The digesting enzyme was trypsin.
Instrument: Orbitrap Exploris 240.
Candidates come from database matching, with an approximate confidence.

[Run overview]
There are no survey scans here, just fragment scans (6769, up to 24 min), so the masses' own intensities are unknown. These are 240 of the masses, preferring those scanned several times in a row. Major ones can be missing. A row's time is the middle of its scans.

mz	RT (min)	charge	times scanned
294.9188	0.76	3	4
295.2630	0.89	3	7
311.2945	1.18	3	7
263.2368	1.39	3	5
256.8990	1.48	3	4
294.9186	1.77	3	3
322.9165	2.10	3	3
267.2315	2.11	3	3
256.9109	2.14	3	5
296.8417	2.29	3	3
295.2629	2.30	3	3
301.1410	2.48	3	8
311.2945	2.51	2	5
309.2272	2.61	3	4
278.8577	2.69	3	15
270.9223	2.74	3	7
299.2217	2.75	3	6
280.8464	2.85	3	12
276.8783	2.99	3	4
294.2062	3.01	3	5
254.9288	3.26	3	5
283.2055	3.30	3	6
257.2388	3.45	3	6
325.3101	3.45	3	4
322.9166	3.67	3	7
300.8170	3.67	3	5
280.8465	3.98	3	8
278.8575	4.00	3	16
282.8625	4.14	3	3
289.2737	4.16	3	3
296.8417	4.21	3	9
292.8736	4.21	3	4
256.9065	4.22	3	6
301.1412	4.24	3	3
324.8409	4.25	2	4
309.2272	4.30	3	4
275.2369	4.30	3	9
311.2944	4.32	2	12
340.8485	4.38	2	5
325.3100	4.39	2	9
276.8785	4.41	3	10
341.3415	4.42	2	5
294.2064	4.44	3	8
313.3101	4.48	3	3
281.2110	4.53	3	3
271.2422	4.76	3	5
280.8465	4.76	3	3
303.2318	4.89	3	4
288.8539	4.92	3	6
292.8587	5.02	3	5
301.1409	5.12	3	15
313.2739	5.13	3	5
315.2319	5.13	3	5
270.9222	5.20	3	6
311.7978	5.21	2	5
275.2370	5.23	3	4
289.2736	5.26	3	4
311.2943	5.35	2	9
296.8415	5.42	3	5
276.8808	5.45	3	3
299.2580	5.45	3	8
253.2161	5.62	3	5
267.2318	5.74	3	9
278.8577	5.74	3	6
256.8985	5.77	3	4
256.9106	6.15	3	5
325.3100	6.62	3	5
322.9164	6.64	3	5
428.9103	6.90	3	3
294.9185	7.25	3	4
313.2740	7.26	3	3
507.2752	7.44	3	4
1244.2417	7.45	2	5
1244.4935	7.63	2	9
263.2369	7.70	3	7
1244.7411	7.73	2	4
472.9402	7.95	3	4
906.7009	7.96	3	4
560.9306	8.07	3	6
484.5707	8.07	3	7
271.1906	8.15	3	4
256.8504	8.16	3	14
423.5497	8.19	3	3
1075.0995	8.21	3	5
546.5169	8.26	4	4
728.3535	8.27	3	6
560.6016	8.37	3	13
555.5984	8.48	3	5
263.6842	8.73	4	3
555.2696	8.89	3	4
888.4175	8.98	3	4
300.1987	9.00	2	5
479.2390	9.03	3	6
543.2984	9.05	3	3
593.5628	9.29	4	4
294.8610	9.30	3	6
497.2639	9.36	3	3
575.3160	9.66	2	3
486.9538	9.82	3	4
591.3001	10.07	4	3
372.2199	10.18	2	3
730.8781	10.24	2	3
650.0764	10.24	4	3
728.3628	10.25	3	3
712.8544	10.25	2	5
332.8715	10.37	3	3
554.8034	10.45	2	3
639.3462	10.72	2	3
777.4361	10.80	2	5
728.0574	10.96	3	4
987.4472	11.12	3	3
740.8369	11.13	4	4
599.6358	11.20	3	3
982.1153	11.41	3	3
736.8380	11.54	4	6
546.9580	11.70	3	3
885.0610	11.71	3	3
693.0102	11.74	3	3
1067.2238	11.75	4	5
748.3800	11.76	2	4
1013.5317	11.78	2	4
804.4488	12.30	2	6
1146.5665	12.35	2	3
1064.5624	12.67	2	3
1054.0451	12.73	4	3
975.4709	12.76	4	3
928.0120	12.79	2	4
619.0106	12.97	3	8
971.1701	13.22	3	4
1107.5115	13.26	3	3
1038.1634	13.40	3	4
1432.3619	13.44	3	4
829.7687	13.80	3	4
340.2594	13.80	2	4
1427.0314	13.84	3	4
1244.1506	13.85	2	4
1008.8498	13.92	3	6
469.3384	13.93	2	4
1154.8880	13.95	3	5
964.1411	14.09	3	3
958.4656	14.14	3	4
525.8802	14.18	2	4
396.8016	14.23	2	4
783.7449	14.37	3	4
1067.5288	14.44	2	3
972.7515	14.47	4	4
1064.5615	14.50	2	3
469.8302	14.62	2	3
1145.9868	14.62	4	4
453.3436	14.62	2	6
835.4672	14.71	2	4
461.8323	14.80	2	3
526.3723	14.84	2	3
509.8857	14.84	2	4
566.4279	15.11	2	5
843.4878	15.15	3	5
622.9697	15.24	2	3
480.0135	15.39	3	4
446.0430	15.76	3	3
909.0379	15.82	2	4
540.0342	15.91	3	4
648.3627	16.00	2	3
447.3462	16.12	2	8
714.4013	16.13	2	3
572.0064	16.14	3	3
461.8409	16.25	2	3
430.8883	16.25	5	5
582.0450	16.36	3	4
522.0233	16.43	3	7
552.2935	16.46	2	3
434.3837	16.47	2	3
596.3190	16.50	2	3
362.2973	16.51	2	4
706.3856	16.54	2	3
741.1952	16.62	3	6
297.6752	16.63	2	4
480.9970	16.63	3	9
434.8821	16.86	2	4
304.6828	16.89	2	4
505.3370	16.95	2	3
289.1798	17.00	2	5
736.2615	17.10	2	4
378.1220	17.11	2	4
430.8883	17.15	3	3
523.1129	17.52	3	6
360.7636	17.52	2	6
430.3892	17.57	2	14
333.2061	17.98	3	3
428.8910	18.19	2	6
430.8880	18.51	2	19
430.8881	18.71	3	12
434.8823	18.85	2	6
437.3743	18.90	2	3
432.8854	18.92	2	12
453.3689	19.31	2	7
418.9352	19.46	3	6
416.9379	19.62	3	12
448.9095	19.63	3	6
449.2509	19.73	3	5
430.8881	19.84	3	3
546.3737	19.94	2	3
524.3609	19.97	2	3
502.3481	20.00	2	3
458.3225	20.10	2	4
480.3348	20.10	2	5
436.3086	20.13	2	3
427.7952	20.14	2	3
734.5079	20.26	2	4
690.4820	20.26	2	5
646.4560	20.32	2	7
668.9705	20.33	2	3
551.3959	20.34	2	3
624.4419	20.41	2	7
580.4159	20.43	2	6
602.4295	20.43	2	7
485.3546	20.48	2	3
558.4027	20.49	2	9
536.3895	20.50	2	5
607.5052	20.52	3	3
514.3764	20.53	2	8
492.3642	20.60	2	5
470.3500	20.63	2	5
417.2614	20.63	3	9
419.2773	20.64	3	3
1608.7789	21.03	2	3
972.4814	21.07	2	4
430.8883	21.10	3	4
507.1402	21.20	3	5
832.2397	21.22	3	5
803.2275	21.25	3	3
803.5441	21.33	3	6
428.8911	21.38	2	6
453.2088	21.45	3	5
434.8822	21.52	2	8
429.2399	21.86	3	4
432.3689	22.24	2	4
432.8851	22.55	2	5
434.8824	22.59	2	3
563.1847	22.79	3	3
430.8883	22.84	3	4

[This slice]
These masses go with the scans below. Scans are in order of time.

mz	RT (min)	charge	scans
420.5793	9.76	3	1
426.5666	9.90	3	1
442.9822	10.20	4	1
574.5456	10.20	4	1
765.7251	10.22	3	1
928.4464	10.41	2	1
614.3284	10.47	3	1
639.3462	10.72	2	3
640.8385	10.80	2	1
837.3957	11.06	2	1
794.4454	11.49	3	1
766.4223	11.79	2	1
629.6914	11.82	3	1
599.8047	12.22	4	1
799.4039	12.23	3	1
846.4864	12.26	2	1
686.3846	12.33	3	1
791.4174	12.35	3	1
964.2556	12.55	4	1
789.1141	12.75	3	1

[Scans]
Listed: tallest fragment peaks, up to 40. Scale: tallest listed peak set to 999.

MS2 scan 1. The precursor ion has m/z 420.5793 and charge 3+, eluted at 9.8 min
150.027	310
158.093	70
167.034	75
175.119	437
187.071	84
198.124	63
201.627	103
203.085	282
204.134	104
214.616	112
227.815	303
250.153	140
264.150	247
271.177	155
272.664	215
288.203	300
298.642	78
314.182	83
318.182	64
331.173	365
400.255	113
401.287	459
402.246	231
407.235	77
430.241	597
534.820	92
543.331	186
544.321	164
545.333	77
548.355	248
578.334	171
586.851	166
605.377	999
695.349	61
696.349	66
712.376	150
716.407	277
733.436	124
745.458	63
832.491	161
Proposed peptide: SSRVPQGFILR (confidence 99%)
Labelled peaks: y1-NH3 158.093, y1 175.119, b5++ 264.150, y2-NH3 271.177, y2 288.203, GFI internal 318.182, b3 331.173, y3 401.287, a4 402.246, y7-NH3++ 407.235, b4 430.241, y9-NH3++ 534.820, y9++ 543.331, y4 548.355, y10-NH3++ 578.334, y10++ 586.851, y5 605.377, b7-NH3 695.349, b7 712.376, y6-NH3 716.407, y6 733.436

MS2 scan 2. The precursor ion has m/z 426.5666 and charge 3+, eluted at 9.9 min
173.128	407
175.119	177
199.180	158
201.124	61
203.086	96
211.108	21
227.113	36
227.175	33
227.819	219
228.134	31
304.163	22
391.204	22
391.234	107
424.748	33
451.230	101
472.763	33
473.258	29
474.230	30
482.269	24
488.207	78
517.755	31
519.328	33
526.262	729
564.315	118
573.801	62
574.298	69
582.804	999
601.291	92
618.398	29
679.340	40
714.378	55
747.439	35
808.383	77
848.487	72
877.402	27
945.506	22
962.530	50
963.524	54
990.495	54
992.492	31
Proposed peptide: ILSREDIFER (confidence 99%)
Labelled peaks: y1 175.119, a2 199.180, b2 227.175, y2 304.163, y3 451.230, y7-NH3++ 474.230, SRED internal 488.207, y8++ 526.262, y4 564.315, y9-H2O++ 573.801, y9-H2O++ 13C 574.298, y9++ 582.804, y5 679.340, b6 714.378, y6 808.383
Probable co-eluting peptide: SLINTEVKPFK/3 at m/z 425.92, with b2 201.124, y3 391.234, y4 519.328, y5 618.398, y6 747.439, y7 848.487, y8 962.530

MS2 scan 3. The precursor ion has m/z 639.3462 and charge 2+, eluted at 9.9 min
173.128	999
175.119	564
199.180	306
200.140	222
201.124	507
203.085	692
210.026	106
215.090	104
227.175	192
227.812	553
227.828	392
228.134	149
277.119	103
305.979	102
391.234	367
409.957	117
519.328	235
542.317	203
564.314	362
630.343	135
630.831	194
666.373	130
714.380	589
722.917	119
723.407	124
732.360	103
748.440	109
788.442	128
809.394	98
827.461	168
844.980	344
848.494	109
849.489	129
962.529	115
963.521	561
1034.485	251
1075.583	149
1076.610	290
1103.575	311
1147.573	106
Same neutral mass as scan 2, at another charge and at about the same time. Shared peaks include scan 2's b2, b6, y1 and y4.
Proposed peptide: ILSREDIFER (confidence 90%)
Labelled peaks: y1 175.119, a2 199.180, b2 227.175, y4 564.314, p-H2O++ 630.343, p-NH3++ 630.831, b6 714.380, b7 827.461, y8-NH3 1034.485, a9 1075.583, b9 1103.575, y9-NH3 1147.573

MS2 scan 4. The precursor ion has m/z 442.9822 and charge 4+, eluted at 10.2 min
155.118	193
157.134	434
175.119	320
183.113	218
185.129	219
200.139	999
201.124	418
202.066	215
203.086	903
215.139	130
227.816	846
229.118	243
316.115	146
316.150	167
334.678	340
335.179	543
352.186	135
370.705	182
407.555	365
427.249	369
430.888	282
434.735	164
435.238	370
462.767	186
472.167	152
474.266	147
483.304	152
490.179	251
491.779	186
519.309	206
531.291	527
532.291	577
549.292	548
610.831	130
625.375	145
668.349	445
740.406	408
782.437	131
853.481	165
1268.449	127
Proposed peptide: SSAEDIELALDAAHKAK (confidence 99%)
Labelled peaks: y2-H2O 200.139, y2-NH3 201.124, AED internal 316.115, y7++ 370.705, y8++ 427.249, y9++ 462.767, b5-H2O 472.167, y4 483.304, b5 490.179, y10++ 519.309, y15+++ 532.291, y6 625.375, y7 740.406, y8 853.481

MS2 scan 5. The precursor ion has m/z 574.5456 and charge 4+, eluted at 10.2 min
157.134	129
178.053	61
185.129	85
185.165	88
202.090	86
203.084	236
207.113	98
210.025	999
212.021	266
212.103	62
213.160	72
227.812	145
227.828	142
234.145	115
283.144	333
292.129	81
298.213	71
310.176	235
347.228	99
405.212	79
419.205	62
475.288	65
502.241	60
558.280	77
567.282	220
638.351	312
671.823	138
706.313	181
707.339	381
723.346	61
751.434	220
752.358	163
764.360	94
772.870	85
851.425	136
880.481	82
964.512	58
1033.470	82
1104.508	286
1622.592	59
Proposed peptide: RFDTGEKIEGPNAELYQLSK (confidence 90%)
Labelled peaks: y2 234.145, y3 347.228, LYQ internal 405.212, b3 419.205, y4 475.288, b4-H2O 502.241, b10-H2O++ 558.280, b10++ 567.282, y5 638.351, b6 706.313, y6 751.434, b14-NH3++ 764.360, b14++ 772.870, y7 880.481

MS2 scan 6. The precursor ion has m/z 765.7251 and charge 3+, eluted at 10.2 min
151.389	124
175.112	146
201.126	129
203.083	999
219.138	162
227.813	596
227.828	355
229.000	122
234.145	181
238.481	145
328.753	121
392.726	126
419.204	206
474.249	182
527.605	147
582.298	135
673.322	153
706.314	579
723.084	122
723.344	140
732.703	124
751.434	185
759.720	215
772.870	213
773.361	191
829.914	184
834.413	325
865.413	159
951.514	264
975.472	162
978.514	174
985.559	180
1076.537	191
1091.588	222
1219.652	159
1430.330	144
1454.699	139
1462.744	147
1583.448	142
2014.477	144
Same neutral mass as scan 5, at another charge and at about the same time. The peaks in common include scan 5's b3, b6, b14++, y2 and y6.
Proposed peptide: RFDTGEKIEGPNAELYQLSK (confidence 90%)
Labelled peaks: y2 234.145, b3 419.204, b8++ 474.249, b6 706.314, y6 751.434, p-H2O+++ 759.720, b14++ 772.870, b7 834.413, y8 951.514, b9 1076.537

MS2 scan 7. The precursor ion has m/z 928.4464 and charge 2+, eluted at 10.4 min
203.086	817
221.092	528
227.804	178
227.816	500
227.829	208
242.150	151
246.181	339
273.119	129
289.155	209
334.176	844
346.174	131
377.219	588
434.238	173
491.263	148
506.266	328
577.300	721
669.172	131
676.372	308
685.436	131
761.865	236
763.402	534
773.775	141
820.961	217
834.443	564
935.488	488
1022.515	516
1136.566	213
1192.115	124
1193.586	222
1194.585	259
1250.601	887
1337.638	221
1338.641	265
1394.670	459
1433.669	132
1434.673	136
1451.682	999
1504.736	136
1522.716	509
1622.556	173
Proposed peptide: YGIAGGSGGNSTASVAEMVK (confidence 99%)
Labelled peaks: b2 221.092, GIA internal 242.150, y2 246.181, AGGS internal 273.119, b3 334.176, y3 377.219, y4 506.266, y5 577.300, y6 676.372, y17++ 761.865, y7 763.402, y8 834.443, y9 935.488, y10 1022.515, y11 1136.566, y12 1193.586, y12 13C 1194.585, y13 1250.601, y14 1337.638, y14 13C 1338.641, y15 1394.670, y16-H2O 1433.669, y16-H2O 13C 1434.673, y16 1451.682, y17 1522.716

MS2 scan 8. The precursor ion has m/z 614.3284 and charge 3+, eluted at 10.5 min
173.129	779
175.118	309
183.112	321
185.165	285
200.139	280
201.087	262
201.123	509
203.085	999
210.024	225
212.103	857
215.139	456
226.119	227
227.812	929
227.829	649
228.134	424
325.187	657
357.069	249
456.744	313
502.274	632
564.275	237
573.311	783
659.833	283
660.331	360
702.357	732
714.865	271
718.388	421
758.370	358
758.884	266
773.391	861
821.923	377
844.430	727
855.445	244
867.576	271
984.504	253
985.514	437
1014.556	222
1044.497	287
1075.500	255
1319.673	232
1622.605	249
Proposed peptide: PNLVVFSGTAHPQFAQK (confidence 90%)
Labelled peaks: b2 212.103, b3 325.187, y12++ 659.833, y12++ 13C 660.331, y6 718.388, y7 855.445

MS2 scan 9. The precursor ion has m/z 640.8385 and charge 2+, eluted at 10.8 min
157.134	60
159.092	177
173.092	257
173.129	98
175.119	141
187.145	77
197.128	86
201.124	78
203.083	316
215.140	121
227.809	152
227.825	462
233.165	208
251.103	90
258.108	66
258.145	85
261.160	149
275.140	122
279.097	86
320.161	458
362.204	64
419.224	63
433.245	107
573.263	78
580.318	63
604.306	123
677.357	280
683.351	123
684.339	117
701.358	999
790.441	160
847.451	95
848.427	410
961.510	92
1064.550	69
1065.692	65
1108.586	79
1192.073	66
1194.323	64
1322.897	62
Proposed peptide: TAFLFPGQGSQK (confidence 99%)
Labelled peaks: b2 173.092, FL-CO internal 233.165, y2-NH3 258.145, FL internal 261.160, b3 320.161, y3 362.204, y4 419.224, b4 433.245, b5 580.318, y6 604.306, y7-H2O 683.351, y7 701.358, y8 848.427, y9 961.510, y10 1108.586

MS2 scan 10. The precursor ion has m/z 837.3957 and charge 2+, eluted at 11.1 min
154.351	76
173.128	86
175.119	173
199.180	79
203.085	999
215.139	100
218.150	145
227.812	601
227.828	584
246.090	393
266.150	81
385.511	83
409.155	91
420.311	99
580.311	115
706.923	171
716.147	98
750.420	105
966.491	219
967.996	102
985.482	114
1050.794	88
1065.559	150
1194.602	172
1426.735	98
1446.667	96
Proposed peptide: MNYAEVESGIGAYAAK (confidence 99%)
Labelled peaks: y2 218.150, b2 246.090, b3 409.155, y6 580.311, y8 750.420, y10 966.491, y11 1065.559, y12 1194.602

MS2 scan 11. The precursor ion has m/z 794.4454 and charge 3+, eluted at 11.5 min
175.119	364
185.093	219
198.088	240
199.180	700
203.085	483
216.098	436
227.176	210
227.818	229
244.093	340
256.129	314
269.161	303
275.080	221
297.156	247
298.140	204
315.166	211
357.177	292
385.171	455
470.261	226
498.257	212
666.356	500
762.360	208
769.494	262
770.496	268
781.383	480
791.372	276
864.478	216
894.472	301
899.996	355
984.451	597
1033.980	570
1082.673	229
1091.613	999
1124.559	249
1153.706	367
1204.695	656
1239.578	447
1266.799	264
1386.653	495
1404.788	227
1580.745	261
Proposed peptide: LLDGALADM[Oxidation]QAIAGQKPVLTLAR (confidence 90%)
Labelled peaks: y1 175.119, a2 199.180, b2 227.176, DGA internal 244.093, LDGA internal 357.177, b5 470.261, y7 769.494, y16++ 864.478, y17++ 899.996, y10 1082.673, y11 1153.706, y12 1266.799

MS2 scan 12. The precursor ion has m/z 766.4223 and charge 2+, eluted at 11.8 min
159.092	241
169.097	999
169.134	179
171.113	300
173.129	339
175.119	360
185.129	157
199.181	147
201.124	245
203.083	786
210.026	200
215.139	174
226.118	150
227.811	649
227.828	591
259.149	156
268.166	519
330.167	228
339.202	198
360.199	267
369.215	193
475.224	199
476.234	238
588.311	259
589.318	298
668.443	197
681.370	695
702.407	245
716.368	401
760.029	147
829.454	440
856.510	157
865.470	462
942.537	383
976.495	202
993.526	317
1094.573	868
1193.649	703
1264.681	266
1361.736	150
Proposed peptide: VAPAVTQYLLEAEK (confidence 99%)
Labelled peaks: AP internal 169.097, b2 171.113, VT-CO internal 173.129, VT internal 201.124, b3 268.166, y3-NH3 330.167, b4 339.202, PAVT internal 369.215, y4 476.234, y5 589.318, y12++ 681.370, y6 702.407, y7 865.470, y8-NH3 976.495, y8 993.526, y9 1094.573, y10 1193.649, y11 1264.681, y12 1361.736

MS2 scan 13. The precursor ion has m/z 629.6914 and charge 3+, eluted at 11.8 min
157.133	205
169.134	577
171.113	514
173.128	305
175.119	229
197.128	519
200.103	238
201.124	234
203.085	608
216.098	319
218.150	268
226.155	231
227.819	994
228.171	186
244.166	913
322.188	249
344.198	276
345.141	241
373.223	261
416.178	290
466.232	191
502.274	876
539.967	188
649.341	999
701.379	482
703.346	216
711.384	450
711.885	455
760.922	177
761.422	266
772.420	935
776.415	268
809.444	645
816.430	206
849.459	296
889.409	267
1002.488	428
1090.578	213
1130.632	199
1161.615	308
Proposed peptide: IGVPVFLADAKGDVSSIAK (confidence 85%)
Labelled peaks: b2 171.113, y2-NH3 201.124, y2 218.150, PVF internal 344.198, y16+++ 539.967, y7-H2O 701.379, y14++ 711.384, y14++ 13C 711.885, y15++ 760.922, y15++ 13C 761.422, y8 776.415, y16++ 809.444, y11 1090.578, y12 1161.615

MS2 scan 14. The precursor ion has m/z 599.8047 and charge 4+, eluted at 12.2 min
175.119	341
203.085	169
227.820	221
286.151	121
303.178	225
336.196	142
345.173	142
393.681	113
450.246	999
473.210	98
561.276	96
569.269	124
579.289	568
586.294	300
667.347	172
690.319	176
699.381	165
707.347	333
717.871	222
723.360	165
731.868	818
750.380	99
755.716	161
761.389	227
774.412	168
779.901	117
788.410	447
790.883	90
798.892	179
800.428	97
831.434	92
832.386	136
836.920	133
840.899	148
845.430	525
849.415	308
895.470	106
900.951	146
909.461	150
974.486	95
Proposed peptide: NSDRLITYVRDELNQEFQR (confidence 99%)
Labelled peaks: y1 175.119, y2-NH3 286.151, y2 303.178, y5-H2O++ 345.173, y3 450.246, b4 473.210, y4-H2O 561.276, b5-NH3 569.269, y4 579.289, b5 586.294, b11++ 667.347, y5-NH3 690.319, b6 699.381, y5 707.347, b12-NH3++ 723.360, b12++ 731.868, y18+++ 761.389, b13-NH3++ 779.901, b13++ 788.410, y12++ 798.892, b7 800.428, b14-NH3++ 836.920, y13-NH3++ 840.899, b14++ 845.430, y13++ 849.415, b15-NH3++ 900.951, b15++ 909.461

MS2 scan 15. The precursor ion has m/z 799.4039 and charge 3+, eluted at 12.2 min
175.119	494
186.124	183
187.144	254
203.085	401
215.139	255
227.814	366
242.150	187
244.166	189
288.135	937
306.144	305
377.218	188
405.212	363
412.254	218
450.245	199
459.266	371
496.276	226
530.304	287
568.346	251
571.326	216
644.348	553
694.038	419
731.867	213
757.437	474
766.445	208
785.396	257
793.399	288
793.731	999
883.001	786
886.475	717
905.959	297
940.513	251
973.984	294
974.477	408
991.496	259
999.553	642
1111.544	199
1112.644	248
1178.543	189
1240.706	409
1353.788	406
The same neutral mass as scan 14, at another charge and at about the same time. Shared peaks include scan 14's b12++, y1 and y3.
Proposed peptide: NSDRLITYVRDELNQEFQR (confidence 90%)
Labelled peaks: y1 175.119, y3 450.245, y16+++ 694.038, b12++ 731.867, p-H2O+++ 793.399, p-NH3+++ 793.731, y14++ 905.959, b16++ 973.984, b16++ 13C 974.477, b18++ 1111.544, y9 1178.543
Probable co-eluting peptide: GTFVIDPEGKIQIIEINAGGIGR/3 at m/z 799.78, with b3 306.144, b4 405.212, y5 459.266, y6 530.304, y7 644.348, y9 886.475, y10 999.553, y11 1112.644, y12 1240.706, y13 1353.788

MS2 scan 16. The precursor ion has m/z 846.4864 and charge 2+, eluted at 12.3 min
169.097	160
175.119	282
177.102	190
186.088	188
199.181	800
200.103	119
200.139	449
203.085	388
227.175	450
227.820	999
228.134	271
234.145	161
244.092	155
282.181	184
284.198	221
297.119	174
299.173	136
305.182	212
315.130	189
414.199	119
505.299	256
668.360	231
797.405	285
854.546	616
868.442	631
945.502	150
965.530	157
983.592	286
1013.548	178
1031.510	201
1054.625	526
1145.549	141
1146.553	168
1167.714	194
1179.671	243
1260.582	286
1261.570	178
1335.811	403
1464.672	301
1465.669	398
Proposed peptide: LGGEPAIAEPVLLGVTR (confidence 90%)
Labelled peaks: y1 175.119, a3 200.139, b3 228.134, GGE internal 244.092, PAI internal 282.181, LLG internal 284.198, y8 854.546, y9 983.592, y10 1054.625, y11 1167.714, y13 1335.811
Probable co-eluting peptide: EGQVVTLTTGEFAVLK/2 at m/z 846.47, with b3 315.130, b4 414.199, y9 965.530, y11 1179.671

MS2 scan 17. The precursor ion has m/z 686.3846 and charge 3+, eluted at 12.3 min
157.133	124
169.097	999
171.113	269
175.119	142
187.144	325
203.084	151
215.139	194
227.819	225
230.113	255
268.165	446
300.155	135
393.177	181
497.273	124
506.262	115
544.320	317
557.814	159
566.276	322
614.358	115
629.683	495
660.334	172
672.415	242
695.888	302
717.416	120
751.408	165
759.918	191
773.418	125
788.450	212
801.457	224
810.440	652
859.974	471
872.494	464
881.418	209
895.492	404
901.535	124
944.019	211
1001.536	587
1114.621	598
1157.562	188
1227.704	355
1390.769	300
Relative to scan 12, the neutral mass is about 525.30 Da heavier. The peaks in common include scan 12's b2 and b3. Moved by the same mass, divided by the ion's charge: scan 12's y4 to 1001.536 (y9 here), y5 to 1114.621 (y10 here), y6 to 1227.704 (y11 here), y7 to 1390.769 (y12 here), y12++ to 944.019 (y17++ here).
Proposed peptide: VAPAVTQYLLEAEKNALAR (confidence 99%)
Labelled peaks: AP internal 169.097, b2 171.113, y1 175.119, TQ internal 230.113, b3 268.165, TQY internal 393.177, PAVTQ internal 497.273, TQYL internal 506.262, y5 544.320, y10++ 557.814, y11++ 614.358, y17+++ 629.683, PAVTQY internal 660.334, y6 672.415, y12++ 695.888, y13-NH3++ 751.408, y13++ 759.918, y7 801.457, y14++ 810.440, y15++ 859.974, y8 872.494, y16++ 895.492, y17++ 944.019, y9 1001.536, y10 1114.621, y11 1227.704, y12 1390.769

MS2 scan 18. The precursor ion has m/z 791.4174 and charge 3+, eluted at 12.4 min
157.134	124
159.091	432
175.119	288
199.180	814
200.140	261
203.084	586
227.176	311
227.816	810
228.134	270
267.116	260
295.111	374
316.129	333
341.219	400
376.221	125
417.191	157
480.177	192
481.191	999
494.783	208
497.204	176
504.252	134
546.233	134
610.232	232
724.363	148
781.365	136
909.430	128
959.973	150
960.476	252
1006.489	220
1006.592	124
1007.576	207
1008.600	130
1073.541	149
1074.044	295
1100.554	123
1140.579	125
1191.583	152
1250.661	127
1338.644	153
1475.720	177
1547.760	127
Proposed peptide: IINISSVVAHFANPGQANYSAAK (confidence 90%)
Labelled peaks: a2 199.180, y2-H2O 200.140, b2 227.176, b3 341.219, y4 376.221, y7 724.363, y9 909.430, y19++ 959.973, y19++ 13C 960.476, y10 1006.489, y21++ 1073.541, y21++ 13C 1074.044, y12 1191.583, y13 1338.644, y14 1475.720

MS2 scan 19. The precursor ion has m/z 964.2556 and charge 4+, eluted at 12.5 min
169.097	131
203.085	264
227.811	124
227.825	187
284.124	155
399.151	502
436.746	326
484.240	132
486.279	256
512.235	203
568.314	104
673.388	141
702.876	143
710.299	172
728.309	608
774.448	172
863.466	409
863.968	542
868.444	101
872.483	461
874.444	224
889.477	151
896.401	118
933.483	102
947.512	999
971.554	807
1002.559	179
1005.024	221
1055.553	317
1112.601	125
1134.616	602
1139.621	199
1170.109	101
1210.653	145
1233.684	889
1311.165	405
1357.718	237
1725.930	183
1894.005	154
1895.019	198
Proposed peptide: KGSITSVQAVYVPADDLTDPAPATVFAHLDATTVLNR (confidence 90%)
Labelled peaks: b2-NH3 169.097, PAD internal 284.124, PADD internal 399.151, b9++ 436.746, b10++ 486.279, PADDL internal 512.235, b7 673.388, y7 774.448, y16++ 863.466, y16++ 13C 863.968, b9 872.483, y25+++ 874.444, y8 889.477, y18++ 947.512, b10 971.554, y9 1002.559, y19++ 1005.024, y20++ 1055.553, b11 1134.616, y10 1139.621, y11 1210.653, b12 1233.684, y25++ 1311.165, y12 1357.718, y16 1725.930, y18 1894.005, y18 13C 1895.019

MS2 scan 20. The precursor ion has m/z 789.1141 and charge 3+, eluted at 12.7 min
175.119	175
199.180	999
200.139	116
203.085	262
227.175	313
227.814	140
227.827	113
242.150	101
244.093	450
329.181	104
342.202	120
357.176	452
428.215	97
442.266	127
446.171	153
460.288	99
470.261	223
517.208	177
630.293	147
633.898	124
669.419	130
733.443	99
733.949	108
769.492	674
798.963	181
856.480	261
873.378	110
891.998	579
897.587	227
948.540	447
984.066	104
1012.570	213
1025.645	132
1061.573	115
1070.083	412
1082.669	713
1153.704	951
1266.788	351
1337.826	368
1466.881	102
Compared with scan 11, the neutral mass is about 15.99 Da lighter. The peaks in common include that scan's b2, b5, y1, y7, y10, y11 and y12. Moved by the same mass, divided by the ion's charge: scan 11's y16++ to 856.480, y17++ to 891.998.
Proposed peptide: LLDGALADMQAIAGQKPVLTLAR (confidence 99%)
Labelled peaks: y1 175.119, a2 199.180, b2 227.175, GAL internal 242.150, DGA internal 244.093, b3 342.202, LDGA internal 357.176, a5 442.266, ADMQ internal 446.171, y4 460.288, b5 470.261, y12++ 633.898, y13++ 669.419, y14++ 733.443, y14++ 13C 733.949, y7 769.492, y15++ 798.963, y16++ 856.480, y17++ 891.998, y8 897.587, y18++ 948.540, y19++ 984.066, y20++ 1012.570, y9 1025.645, y21-NH3++ 1061.573, y21++ 1070.083, y10 1082.669, y11 1153.704, y12 1266.788, y13 1337.826

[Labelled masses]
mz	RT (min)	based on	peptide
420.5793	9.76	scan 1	SSRVPQGFILR
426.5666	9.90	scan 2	ILSREDIFER
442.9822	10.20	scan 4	SSAEDIELALDAAHKAK
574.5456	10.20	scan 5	RFDTGEKIEGPNAELYQLSK
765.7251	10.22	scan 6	RFDTGEKIEGPNAELYQLSK
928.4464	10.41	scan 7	YGIAGGSGGNSTASVAEMVK
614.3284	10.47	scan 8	PNLVVFSGTAHPQFAQK
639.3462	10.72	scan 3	ILSREDIFER
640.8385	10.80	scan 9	TAFLFPGQGSQK
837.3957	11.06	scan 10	MNYAEVESGIGAYAAK
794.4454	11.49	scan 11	LLDGALADM[Oxidation]QAIAGQKPVLTLAR
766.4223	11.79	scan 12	VAPAVTQYLLEAEK
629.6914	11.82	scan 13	IGVPVFLADAKGDVSSIAK
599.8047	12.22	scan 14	NSDRLITYVRDELNQEFQR
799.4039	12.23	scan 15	NSDRLITYVRDELNQEFQR
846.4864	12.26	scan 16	LGGEPAIAEPVLLGVTR
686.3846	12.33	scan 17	VAPAVTQYLLEAEKNALAR
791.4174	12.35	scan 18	IINISSVVAHFANPGQANYSAAK
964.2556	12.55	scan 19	KGSITSVQAVYVPADDLTDPAPATVFAHLDATTVLNR
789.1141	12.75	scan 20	LLDGALADMQAIAGQKPVLTLAR